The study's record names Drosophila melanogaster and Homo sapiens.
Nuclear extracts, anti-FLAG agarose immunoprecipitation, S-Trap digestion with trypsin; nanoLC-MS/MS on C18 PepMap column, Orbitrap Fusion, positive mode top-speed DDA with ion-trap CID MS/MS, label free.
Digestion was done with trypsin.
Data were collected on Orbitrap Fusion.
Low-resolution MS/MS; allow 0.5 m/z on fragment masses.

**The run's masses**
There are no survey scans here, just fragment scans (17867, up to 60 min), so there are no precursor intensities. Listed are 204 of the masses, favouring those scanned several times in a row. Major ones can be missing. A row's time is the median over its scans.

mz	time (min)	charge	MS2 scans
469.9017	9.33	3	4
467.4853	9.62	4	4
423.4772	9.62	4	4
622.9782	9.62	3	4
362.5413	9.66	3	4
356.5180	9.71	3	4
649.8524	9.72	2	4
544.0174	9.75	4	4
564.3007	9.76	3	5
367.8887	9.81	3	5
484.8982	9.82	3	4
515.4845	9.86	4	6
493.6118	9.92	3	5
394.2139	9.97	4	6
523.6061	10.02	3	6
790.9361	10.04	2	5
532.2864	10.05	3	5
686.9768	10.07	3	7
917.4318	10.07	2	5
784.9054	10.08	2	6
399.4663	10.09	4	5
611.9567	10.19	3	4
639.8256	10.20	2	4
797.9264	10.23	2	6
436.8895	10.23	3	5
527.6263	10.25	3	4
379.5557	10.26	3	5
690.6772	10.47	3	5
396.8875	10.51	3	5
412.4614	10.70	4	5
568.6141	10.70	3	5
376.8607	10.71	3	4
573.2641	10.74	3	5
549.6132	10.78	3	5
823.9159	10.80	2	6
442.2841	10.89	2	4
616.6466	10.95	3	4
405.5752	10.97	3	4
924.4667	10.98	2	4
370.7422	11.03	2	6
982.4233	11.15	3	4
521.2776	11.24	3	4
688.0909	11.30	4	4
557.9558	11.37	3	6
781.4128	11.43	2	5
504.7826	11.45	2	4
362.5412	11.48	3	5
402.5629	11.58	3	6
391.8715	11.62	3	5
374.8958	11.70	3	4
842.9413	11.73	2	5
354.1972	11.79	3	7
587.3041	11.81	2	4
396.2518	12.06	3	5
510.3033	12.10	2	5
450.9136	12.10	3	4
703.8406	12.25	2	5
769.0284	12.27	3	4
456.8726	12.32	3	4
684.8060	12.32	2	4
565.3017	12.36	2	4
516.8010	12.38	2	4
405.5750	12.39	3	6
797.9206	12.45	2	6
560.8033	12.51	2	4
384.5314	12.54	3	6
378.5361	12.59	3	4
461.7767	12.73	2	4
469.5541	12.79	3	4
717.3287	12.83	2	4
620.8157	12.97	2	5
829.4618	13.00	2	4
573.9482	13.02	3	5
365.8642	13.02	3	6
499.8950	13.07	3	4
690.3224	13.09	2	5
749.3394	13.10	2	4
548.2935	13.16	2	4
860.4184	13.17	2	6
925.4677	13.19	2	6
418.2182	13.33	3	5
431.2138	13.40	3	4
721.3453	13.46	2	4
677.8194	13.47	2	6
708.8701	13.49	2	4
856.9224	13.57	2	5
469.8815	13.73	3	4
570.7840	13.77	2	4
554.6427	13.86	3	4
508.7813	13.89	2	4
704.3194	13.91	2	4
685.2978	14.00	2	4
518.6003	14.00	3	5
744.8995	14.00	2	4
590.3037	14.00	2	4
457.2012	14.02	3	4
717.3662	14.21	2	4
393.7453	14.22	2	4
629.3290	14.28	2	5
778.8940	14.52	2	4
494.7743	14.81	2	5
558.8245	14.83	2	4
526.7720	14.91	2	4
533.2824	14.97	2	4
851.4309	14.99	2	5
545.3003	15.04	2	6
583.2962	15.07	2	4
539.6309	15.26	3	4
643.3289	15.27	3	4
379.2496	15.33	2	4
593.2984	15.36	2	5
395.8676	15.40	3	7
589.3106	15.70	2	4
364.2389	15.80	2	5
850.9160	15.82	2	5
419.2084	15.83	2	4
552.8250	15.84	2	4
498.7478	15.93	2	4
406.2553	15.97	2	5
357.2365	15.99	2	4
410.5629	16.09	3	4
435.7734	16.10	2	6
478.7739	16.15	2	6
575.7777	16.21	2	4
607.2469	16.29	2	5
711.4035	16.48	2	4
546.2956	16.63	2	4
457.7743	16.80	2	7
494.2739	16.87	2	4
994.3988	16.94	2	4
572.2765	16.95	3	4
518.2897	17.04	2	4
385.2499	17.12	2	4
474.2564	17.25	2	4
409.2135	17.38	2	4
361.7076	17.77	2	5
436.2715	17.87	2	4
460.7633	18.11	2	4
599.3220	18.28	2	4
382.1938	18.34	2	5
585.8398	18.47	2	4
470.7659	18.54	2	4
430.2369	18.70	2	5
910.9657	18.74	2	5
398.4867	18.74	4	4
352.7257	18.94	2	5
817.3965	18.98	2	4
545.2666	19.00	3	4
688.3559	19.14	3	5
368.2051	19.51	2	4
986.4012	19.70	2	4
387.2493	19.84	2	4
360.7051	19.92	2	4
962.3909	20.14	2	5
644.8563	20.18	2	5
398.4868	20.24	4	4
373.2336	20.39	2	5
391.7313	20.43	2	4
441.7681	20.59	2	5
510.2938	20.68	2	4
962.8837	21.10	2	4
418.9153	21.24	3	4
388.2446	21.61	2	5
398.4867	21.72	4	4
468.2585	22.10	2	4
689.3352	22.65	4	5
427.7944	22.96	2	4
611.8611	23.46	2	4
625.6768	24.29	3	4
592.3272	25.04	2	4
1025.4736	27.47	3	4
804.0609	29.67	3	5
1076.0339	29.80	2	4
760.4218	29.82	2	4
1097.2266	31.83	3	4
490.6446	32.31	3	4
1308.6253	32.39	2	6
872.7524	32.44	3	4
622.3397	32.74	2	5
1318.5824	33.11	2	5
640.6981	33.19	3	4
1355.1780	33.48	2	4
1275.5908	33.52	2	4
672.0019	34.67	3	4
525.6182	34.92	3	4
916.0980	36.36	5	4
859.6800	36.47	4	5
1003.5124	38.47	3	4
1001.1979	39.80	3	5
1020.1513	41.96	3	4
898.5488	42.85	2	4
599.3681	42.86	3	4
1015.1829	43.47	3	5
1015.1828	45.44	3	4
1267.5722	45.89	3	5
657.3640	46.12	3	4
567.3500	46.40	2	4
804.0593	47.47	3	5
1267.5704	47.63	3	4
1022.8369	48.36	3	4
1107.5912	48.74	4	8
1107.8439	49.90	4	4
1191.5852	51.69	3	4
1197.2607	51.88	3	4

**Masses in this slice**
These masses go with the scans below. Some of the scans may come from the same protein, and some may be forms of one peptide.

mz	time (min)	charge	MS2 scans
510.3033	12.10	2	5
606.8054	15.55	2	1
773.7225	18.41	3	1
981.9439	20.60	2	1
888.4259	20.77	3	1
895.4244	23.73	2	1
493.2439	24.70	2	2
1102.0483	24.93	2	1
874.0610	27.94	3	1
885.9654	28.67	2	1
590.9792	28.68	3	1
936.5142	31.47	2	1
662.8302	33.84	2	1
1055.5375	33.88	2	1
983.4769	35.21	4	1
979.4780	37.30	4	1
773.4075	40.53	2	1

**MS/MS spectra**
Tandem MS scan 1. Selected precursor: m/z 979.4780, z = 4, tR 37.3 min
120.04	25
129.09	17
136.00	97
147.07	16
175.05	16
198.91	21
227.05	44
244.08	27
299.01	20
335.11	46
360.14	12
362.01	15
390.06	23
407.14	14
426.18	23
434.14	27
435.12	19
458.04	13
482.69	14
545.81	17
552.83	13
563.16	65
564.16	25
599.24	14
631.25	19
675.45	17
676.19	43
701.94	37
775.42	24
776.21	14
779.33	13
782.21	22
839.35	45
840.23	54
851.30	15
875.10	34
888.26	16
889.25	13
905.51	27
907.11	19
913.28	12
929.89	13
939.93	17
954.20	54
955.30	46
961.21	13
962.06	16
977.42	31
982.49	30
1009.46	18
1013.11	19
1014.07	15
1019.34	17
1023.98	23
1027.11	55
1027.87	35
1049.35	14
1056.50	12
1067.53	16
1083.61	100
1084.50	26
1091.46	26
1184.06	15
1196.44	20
Likeliest peptide: LKGPEHIINTADLFEMSGVIPEYYLEDYLEVC(+57.02)R as its M+1 isotope [40%] or LKGPEHIIN(+0.98)TADLFEMSGVIPEYYLEDYLEVC(+57.02)R [25%]
Source protein: Replication factor C subunit 2 (Rfc37, Q9VX15), if the peptide is right
Explained peaks, assuming the first: b20++ = 1083.61, imm. Y = 136.00, y4 = 563.16, b19++ = 1027.11, y7 = 954.20, b15++ = 840.23, y2 = 335.11, y6 = 839.35, y5 = 676.19, b13++ = 701.94, y13++ = 875.10, b18++ = 977.42, b16++ = 905.51, y3 = 434.14, imm. F = 120.04, y4 isotope = 564.16, b7 = 775.42, y9 = 1196.44, b3 = 299.01, y16++ = 1009.46, b17-H2O++ = 939.93, y1 = 175.05

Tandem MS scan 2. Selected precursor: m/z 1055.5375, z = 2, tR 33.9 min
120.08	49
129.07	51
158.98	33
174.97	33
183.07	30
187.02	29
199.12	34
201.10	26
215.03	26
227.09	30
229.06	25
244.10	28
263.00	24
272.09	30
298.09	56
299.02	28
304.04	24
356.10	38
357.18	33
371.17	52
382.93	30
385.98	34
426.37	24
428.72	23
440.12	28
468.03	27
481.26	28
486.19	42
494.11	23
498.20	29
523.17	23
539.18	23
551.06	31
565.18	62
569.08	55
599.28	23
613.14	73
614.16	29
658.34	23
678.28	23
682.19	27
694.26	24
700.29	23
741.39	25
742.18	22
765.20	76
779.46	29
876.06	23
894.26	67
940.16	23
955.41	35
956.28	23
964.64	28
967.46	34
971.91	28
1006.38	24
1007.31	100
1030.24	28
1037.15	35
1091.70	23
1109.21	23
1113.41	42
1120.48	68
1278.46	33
Likeliest peptide: ESVSTTLNSAILESLNFER [99%]
Source protein: Ran-binding proteins 9/10 homolog (RanBPM, Q4Z8K6)
Explained peaks: y8 = 1007.31, y6 = 765.20, y9 = 1120.48, y7 = 894.26, y4 = 565.18, imm. F = 120.08, y1 = 174.97, y11 = 1278.46, y2 = 304.04, b7-H2O = 700.29, y5 = 678.28

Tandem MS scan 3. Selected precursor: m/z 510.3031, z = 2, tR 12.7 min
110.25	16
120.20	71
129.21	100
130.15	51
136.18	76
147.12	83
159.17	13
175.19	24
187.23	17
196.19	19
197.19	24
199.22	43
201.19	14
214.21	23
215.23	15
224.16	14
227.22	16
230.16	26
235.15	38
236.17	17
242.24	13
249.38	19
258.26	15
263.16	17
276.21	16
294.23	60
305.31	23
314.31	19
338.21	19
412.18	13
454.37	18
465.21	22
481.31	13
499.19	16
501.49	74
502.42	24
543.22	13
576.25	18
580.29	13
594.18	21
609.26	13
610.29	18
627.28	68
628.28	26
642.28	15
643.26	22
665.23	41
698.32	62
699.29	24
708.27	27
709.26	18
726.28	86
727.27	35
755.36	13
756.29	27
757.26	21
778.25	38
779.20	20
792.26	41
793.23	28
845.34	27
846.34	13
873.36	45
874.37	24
Likeliest peptide: no reliable match

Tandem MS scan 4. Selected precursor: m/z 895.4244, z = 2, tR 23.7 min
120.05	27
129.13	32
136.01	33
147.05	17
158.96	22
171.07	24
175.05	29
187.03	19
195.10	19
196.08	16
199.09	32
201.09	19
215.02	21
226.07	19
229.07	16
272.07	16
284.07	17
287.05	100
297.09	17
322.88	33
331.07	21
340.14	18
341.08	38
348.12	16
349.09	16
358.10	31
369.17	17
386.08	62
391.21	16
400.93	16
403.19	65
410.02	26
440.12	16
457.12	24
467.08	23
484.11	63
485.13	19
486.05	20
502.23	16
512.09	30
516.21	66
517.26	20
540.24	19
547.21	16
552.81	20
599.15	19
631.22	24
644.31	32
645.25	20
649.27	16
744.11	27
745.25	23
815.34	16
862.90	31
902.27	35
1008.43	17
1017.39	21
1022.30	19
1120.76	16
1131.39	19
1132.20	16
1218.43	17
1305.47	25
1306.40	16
Likeliest peptide: GNDVVSSNDSALDLPMR [99%]
Source protein: RE59232p (CG7477, Q9VEG8)
Explained peaks: b3 = 287.05, y4 = 516.21, y3 = 403.19, b4 = 386.08, y8 = 902.27, a4 = 358.10, y1 = 175.05, y12 = 1305.47, a5 = 457.12, y5 = 631.22, b5-H2O = 467.08, y9 = 1017.39, y4 isotope = 517.26, y10 = 1131.39, b5 = 485.13, y11 = 1218.43, y7 = 815.34, y12 isotope = 1306.40, y10 isotope = 1132.20

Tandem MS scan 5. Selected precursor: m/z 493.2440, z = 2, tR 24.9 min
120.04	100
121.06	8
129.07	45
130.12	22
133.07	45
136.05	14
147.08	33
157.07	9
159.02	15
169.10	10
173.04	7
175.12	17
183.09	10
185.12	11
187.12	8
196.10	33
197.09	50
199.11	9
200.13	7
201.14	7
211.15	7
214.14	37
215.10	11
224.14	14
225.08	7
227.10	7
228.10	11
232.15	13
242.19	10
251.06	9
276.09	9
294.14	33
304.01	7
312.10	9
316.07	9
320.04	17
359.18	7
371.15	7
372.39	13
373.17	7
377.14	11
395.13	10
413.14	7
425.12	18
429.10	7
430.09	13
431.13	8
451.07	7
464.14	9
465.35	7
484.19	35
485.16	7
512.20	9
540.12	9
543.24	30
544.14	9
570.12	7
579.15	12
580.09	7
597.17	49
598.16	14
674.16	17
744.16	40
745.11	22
Likeliest peptide: QIFGDMFK [99%]
Source protein: Replication factor C subunit 2 (Rfc37, Q9VX15)
Explained peaks: imm. F = 120.04, y5 = 597.17, y1-H2O = 129.07, y6 = 744.16, a2 = 214.14, parent-H2O++ = 484.19, y1 = 147.08, y2 = 294.14, y6 isotope = 745.11, y3 = 425.12, b6-H2O = 674.16, y5 isotope = 598.16, b2-H2O = 224.14, y5-H2O = 579.15, b2 = 242.19, y2-H2O = 276.09, y4 = 540.12, b3-H2O = 371.15

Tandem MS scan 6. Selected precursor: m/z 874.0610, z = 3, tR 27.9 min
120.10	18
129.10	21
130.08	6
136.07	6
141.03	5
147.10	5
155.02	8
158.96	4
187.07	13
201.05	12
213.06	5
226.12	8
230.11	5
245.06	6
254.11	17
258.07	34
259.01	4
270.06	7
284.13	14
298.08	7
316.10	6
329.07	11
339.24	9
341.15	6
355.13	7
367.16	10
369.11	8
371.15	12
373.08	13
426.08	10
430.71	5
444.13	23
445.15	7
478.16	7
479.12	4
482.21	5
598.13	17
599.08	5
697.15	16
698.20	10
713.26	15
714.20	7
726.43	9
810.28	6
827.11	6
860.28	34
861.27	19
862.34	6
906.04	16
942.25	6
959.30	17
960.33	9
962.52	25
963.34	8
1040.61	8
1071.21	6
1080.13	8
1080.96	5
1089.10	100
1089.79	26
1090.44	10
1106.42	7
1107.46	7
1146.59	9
Likeliest peptide: AGEADPGVISEDEDEFVFDNLSHK [99%]
Source protein: Rab11 interacting protein, isoform A (Rip11, Q9VWS3)
Explained peaks: y19++ = 1089.10, b3 = 258.07, y7 = 860.28, y16++ = 962.52, b5 = 444.13, b2 or y1-H2O = 129.10, y7 isotope = 861.27, imm. F = 120.10, y8 = 959.30, b7 = 598.13, y15++ = 906.04, b8 = 697.15, y6 = 713.26, y2 = 284.13, y3 = 371.15, b4 = 329.07, b5-H2O = 426.08, y8 isotope = 960.33, y19+++ = 726.43, y20++ = 1146.59, y18++ = 1040.61, b5 isotope = 445.15, y9 = 1106.42, y6 isotope = 714.20, b9 = 810.28, y1 = 147.10, a3 = 230.11, b7 isotope = 599.08, y7++ = 430.71

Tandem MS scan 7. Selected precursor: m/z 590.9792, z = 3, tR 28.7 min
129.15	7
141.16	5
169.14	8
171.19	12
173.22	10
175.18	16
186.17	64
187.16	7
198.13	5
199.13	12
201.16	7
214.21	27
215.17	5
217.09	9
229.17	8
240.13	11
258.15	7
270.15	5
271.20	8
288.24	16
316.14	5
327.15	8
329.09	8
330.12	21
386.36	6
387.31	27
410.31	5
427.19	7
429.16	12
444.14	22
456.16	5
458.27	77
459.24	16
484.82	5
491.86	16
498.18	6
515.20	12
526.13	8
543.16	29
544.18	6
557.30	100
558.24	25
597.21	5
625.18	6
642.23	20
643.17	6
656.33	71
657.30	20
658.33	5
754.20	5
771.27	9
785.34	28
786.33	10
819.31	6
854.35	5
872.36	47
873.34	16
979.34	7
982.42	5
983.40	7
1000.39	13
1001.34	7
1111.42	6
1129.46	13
Likeliest peptide: NVDDVVEQSEVVAVLR [99%]
Source protein: Replication factor C subunit 2 (Rfc37, Q9VX15)
Explained peaks: y5 = 557.30, y4 = 458.27, y6 = 656.33, a2 = 186.17, y8 = 872.36, b5 = 543.16, y7 = 785.34, b2 = 214.21, y3 = 387.31, b4 = 444.14, b6 = 642.23, y2 = 288.24, y4 isotope = 459.24, y8 isotope = 873.34, y1 = 175.18, y9-H2O++ = 491.86, y10 = 1129.46, y9 = 1000.39, a5 = 515.20, y7 isotope = 786.33, b7 = 771.27, b3 = 329.09, b5-NH3 = 526.13, y2-NH3 = 271.20, y9 isotope = 1001.34, b6-NH3 = 625.18, b6 isotope = 643.17, b5 isotope = 544.18, y2-H2O = 270.15, b7-NH3 = 754.20, b9-H2O++ = 484.82

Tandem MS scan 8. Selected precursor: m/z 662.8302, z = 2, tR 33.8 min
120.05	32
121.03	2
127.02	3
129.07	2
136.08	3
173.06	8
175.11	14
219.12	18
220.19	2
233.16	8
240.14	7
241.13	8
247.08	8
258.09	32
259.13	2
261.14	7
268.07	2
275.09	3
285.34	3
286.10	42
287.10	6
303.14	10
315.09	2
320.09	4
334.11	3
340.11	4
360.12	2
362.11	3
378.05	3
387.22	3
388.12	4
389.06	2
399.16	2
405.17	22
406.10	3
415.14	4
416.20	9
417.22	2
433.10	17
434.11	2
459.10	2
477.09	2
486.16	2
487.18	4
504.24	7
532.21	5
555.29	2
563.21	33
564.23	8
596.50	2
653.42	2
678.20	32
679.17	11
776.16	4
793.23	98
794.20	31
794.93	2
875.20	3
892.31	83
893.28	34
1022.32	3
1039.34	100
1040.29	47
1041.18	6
Likeliest peptide: N(+0.98)GIFVDDFLQR [99%]
Source protein: Forkhead box K, isoform N (FoxK, M9PF47)
Explained peaks: y8 = 1039.34, y6 = 793.23, y7 = 892.31, y8 isotope = 1040.29, b3 = 286.10, y7 isotope = 893.28, y4 = 563.21, y5 = 678.20, imm. F = 120.05, a3 = 258.09, y6 isotope = 794.20, a4 = 405.17, b4 = 433.10, y1 = 175.11, y5 isotope = 679.17, y2 = 303.14, y3 = 416.20, b2 = 173.06, y4 isotope = 564.23, b5 = 532.21, y6-NH3 = 776.16, b4-H2O = 415.14, b3-H2O = 268.07, y3-NH3 = 399.16, b4 isotope = 434.11, y3 isotope = 417.22

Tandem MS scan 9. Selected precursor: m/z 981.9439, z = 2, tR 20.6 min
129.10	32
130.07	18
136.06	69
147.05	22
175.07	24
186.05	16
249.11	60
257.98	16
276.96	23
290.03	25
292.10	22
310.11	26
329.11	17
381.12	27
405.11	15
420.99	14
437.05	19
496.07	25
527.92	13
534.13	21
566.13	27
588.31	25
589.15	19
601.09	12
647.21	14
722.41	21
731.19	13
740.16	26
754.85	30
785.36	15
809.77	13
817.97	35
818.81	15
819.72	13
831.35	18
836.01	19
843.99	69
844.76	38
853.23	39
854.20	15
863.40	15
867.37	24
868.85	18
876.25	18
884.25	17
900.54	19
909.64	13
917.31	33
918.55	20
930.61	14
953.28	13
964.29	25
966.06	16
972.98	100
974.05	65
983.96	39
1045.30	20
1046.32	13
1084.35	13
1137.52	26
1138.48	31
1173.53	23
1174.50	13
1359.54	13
Likeliest peptide: YIC(+57.02)EMEGVKIEDDAYK [99%]
Source protein: Replication factor C subunit 2 (Rfc37, Q9VX15)
Explained peaks: parent-H2O++ = 972.98, y14++ = 843.99, a2 = 249.11, y7 = 853.23, y1-H2O = 129.10, y3 = 381.12, b4 = 566.13, y2 = 310.11, y10 = 1137.52, y6 = 740.16, y4 = 496.07, b8-H2O = 964.29, b2 = 276.96, y1 = 147.05, y2-H2O = 292.10, y15++ = 900.54, b3 = 437.05, y7 isotope = 854.20

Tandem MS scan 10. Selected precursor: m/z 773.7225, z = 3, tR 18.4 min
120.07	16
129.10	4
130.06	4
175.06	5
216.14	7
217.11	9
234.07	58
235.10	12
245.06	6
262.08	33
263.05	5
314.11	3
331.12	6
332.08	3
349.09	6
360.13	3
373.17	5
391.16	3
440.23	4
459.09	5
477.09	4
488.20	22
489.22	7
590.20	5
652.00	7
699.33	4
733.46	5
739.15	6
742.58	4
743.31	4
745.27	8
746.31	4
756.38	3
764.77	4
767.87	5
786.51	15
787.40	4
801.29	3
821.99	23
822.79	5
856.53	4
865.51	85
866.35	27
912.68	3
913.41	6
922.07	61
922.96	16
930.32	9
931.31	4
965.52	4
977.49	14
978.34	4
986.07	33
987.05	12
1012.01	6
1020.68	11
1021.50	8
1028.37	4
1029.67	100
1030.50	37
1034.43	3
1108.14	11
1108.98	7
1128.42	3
Likeliest peptide: NFSQLSASSVRPDGKPC(+57.02)PPFK [99%]
Source protein: Replication factor C subunit 2 (Rfc37, Q9VX15)
Explained peaks: y19++ = 1029.67, y16++ = 865.51, y17++ = 922.07, a2 = 234.07, y18++ = 986.07, b2 = 262.08, y15++ = 821.99, y4 = 488.20, imm. F = 120.07, y14++ = 786.51, y18-NH3++ or y18-H2O++ = 977.49, y19-H2O++ = 1020.68, y8 = 930.32, y6 = 745.27, y4 isotope = 489.22, b3-H2O = 331.12, b3 = 349.09, b5 = 590.20, b4-H2O = 459.09, y1-NH3 = 130.06, y8 isotope = 931.31, y6 isotope = 746.31, y9-NH3 = 1028.37, y12++ = 699.33, b4 = 477.09, y1-H2O = 129.10, y3 = 391.16

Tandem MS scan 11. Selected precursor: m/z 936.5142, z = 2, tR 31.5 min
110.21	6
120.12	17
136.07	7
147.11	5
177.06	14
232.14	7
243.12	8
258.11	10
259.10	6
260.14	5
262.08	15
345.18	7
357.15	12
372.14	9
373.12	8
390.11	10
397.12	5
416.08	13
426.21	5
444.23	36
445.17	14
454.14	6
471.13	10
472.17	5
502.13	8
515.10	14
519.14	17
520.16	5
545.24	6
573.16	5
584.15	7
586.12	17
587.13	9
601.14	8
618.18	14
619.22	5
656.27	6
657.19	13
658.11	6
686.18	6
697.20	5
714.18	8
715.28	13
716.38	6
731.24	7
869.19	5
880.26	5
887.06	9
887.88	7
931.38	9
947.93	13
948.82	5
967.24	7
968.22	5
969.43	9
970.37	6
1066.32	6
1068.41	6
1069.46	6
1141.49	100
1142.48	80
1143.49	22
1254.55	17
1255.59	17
Likeliest peptide: FNQEVLPITDAVTVIGR [99%]
Source protein: Forkhead box K, isoform N (FoxK, M9PF47)
Explained peaks: y11 = 1141.49, y11 isotope = 1142.48, y4 = 444.23, y12 = 1254.55, b4 = 519.14, y12 isotope = 1255.59, b2 = 262.08, y4 isotope = 445.17, b5 = 618.18, y7 = 715.28, b3 = 390.11, y9 = 931.38, b3-H2O = 372.14, b6-NH3 = 714.18, b4-NH3 = 502.13, b5-NH3 = 601.14, y2 = 232.14, b6 = 731.24, y3 = 345.18, y5 = 545.24, y7 isotope = 716.38, y4-H2O = 426.21, b5 isotope = 619.22, b4 isotope = 520.16

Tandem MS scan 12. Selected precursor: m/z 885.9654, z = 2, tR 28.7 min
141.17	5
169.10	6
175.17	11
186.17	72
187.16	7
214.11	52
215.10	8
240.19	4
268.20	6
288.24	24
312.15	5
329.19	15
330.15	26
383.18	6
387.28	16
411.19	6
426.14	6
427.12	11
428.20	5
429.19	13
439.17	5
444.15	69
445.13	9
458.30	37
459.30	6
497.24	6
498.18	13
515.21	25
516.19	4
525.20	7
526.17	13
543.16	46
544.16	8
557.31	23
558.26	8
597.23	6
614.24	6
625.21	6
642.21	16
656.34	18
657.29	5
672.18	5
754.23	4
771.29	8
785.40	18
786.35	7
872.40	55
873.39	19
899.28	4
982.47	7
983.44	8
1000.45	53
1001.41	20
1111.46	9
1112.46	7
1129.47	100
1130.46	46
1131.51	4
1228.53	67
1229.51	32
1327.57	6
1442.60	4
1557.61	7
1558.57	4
The same neutral mass as scan 7, in a different charge state and at about the same time. Recurring here: scan 7's y3, y4, y5, y6, y7, y8, y9 and y10.
Likeliest peptide: NVDDVVEQSEVVAVLR [99%]
Source protein: Replication factor C subunit 2 (Rfc37, Q9VX15)
Explained peaks: y10 = 1129.47, a2 = 186.17, b4 = 444.15, y11 = 1228.53, y8 = 872.40, y9 = 1000.45, b2 = 214.11, b5 = 543.16, y10 isotope = 1130.46, y4 = 458.30, y11 isotope = 1229.51, a5 = 515.21, y2 = 288.24, y5 = 557.31, y9 isotope = 1001.41, y8 isotope = 873.39, y6 = 656.34, y7 = 785.40, y3 = 387.28, b6 = 642.21, b3 = 329.19, b5-NH3 = 526.17, b4-NH3 = 427.12, y1 = 175.17, y10-H2O = 1111.46, b4 isotope = 445.13, y9-NH3 = 983.44, b5 isotope = 544.16, y5 isotope = 558.26, b7 = 771.29, y7 isotope = 786.35, y9-H2O = 982.47, y14 = 1557.61, b5-H2O = 525.20, b6-NH3 = 625.21, b4-H2O = 426.14, a6 = 614.24, y4 isotope = 459.30, y12 = 1327.57, b3-NH3 = 312.15, y6 isotope = 657.29, b4-NH3 isotope = 428.20, y14 isotope = 1558.57, y13 = 1442.60, b8 = 899.28, b7-NH3 = 754.23

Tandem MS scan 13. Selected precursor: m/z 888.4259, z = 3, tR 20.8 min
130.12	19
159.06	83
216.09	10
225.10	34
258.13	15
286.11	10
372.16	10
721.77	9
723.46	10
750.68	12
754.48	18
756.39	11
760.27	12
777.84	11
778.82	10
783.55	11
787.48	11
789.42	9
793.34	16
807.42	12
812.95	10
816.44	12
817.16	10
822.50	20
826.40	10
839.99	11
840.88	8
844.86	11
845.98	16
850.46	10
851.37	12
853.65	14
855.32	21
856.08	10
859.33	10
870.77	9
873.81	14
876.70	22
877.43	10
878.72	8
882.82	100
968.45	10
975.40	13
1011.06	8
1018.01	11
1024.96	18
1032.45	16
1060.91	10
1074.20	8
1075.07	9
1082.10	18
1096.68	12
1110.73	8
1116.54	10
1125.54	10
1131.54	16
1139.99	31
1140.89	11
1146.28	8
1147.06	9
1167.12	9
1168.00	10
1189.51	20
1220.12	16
Likeliest peptide: no peptide assigned

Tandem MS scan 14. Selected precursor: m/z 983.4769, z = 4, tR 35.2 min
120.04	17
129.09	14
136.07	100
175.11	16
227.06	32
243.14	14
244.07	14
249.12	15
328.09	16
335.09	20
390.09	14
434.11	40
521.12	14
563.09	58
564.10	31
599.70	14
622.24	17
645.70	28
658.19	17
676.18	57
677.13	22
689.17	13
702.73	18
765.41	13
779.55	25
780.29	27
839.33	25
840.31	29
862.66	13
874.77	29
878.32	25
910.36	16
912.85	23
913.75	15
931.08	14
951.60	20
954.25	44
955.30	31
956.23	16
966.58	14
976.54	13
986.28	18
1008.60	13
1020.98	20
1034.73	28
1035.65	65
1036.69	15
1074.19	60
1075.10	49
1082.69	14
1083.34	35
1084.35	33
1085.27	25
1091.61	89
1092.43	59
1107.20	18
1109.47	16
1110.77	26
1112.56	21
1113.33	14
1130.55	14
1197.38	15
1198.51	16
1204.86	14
Likeliest peptide: LKGPEHIIN(+0.98)TADLFEM(+15.99)SGVIPEYYLEDYLEVC(+57.02)R [70%]
Source protein: Replication factor C subunit 2 (Rfc37, Q9VX15), if the peptide is right
Explained peaks: imm. Y = 136.07, b19++ = 1035.65, y4 = 563.09, y5 = 676.18, y7 = 954.25, y3 = 434.11, y8 = 1083.34, y7 isotope = 955.30, y13++ = 874.77, b15++ = 840.31, b12++ = 645.70, y6 = 839.33, y5 isotope = 677.13, y2 = 335.09, y5-H2O = 658.19, imm. F = 120.04, y1 = 175.11, b22++ = 1204.86

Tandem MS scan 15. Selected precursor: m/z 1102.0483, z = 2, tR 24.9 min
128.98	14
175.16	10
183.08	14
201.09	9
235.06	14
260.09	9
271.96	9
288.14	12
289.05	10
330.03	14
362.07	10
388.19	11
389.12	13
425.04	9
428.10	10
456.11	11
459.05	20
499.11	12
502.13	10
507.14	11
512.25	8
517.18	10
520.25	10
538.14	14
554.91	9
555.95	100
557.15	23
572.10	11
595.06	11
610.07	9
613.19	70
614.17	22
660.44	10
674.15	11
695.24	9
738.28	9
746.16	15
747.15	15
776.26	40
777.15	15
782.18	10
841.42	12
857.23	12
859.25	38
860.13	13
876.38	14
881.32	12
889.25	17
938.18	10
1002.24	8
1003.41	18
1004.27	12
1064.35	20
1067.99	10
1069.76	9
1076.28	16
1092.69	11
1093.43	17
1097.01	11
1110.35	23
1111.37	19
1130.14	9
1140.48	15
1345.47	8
Likeliest peptide: KC(+57.02)VEGGDLPNMLLYGPPGTGK [99%]
Source protein: Replication factor C subunit 2 (Rfc37, Q9VX15)
Explained peaks: y6 or b5-H2O = 555.95, y7 = 613.19, y8 = 776.26, b8 = 859.25, y5 = 459.05, y9 = 889.25, b7 = 746.16, y8 isotope = 777.15, y1-H2O = 128.98, y6-H2O = 538.14, b8 isotope = 860.13, b4-H2O = 499.11, b3 = 388.19, y4 = 362.07, b4 = 517.18, b2-NH3 = 271.96

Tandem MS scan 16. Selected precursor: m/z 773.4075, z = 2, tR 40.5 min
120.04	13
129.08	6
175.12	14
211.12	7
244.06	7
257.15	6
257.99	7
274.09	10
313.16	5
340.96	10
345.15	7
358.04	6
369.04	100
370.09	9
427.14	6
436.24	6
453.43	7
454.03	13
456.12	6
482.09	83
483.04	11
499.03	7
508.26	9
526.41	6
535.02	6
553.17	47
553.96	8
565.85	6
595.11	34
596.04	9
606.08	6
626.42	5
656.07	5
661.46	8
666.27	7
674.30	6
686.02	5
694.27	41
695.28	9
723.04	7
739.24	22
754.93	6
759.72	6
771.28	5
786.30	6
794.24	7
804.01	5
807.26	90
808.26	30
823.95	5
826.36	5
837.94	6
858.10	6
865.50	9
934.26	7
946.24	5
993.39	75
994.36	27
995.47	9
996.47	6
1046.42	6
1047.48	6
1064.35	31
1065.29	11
Likeliest peptide: (-17.03)-QEQLAWIVSYAVR [99%]
Source protein: RE59232p (CG7477, Q9VEG8)
Explained peaks: b3 = 369.04, y7 = 807.26, b4 = 482.09, y8 = 993.39, b5 = 553.17, y6 = 694.27, y5 = 595.11, y9 = 1064.35, y7 isotope = 808.26, y8 isotope = 994.36, b6 = 739.24, y1 = 175.12, a4 = 454.03, y9 isotope = 1065.29, b4 isotope = 483.04, y2 = 274.09, a3 = 340.96, y5 isotope = 596.04, y6 isotope = 695.28, y4 = 508.26, b3 isotope = 370.09, y3 = 345.15, b8-NH3 = 934.26, y9-NH3 = 1047.48, y2-NH3 = 257.15, y9-H2O = 1046.42

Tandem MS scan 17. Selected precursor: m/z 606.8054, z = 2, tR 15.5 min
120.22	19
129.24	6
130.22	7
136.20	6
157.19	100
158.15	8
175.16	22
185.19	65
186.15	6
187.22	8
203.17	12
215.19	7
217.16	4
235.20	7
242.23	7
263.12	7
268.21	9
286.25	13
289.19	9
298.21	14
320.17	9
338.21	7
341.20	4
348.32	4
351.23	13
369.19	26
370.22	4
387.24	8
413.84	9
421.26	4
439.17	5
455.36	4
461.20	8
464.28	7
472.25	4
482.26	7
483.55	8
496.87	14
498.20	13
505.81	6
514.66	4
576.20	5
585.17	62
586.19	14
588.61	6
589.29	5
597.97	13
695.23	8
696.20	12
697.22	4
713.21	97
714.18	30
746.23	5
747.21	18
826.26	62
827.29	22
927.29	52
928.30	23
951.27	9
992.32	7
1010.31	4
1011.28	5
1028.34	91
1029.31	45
Likeliest peptide: AITTLQSC(+57.02)YR [99%]
Source protein: Replication factor C subunit 2 (Rfc37, Q9VX15)
Explained peaks: a2 = 157.19, y5 = 713.21, y8 = 1028.34, b2 = 185.19, y6 = 826.26, y4 = 585.17, y7 = 927.29, y8 isotope = 1029.31, y5 isotope = 714.18, b4-H2O = 369.19, y7 isotope = 928.30, y6 isotope = 827.29, y1 = 175.16, y4 isotope = 586.19, b3 = 286.25, y3 = 498.20, parent-H2O++ = 597.97, y5-NH3 = 696.20, y6++ = 413.84, y2-H2O = 320.17, b3-H2O = 268.21, y5-H2O = 695.23, b4 = 387.24, y7++ = 464.28, y2 = 338.21, b5-H2O = 482.26, imm. Y = 136.20, y8++ = 514.66, b4-H2O isotope = 370.22, a5 = 472.25

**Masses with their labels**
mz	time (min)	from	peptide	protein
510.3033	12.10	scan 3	unknown	-
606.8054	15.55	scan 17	AITTLQSC(+57.02)YR	Rfc37
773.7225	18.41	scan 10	NFSQLSASSVRPDGKPC(+57.02)PPFK	Rfc37
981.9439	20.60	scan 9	YIC(+57.02)EMEGVKIEDDAYK	Rfc37
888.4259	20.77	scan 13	unknown	-
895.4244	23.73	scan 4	GNDVVSSNDSALDLPMR	RE59232p (Q9VEG8)
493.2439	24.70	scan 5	QIFGDMFK	Rfc37
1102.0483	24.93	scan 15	KC(+57.02)VEGGDLPNMLLYGPPGTGK	Rfc37
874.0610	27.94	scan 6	AGEADPGVISEDEDEFVFDNLSHK	Rip11
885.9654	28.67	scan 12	NVDDVVEQSEVVAVLR	Rfc37
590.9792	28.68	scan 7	NVDDVVEQSEVVAVLR	Rfc37
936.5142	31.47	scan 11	FNQEVLPITDAVTVIGR	FoxK
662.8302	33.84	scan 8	N(+0.98)GIFVDDFLQR	FoxK
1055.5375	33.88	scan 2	ESVSTTLNSAILESLNFER	RanBPM
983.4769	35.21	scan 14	LKGPEHIIN(+0.98)TADLFEM(+15.99)SGVIPEYYLEDYLEVC(+57.02)R (uncertain)	Rfc37, if the peptide is right
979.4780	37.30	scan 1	LKGPEHIINTADLFEMSGVIPEYYLEDYLEVC(+57.02)R as its M+1 isotope (only a guess)	Rfc37, if the peptide is right
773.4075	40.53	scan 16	(-17.03)-QEQLAWIVSYAVR	RE59232p (Q9VEG8)

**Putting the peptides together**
- Scans 4 and 16: 2 peptides of RE59232p (CG7477, Q9VEG8). These scans cover residues 80-92 and 192-208 of its 250 residues.
- Scans 5, 7, 9, 10, 12, 15 and 17: 6 peptides of Replication factor C subunit 2 (Rfc37, Q9VX15). These scans cover residues 40-76, 86-93, 116-136, 204-219 and 232-241 of its 353 residues. Scans 1 and 14 may belong here too.
- Scans 8 and 11: 2 peptides of Forkhead box K, isoform N (FoxK, M9PF47). These scans cover residues 159-175 and 216-226 of its 760 residues.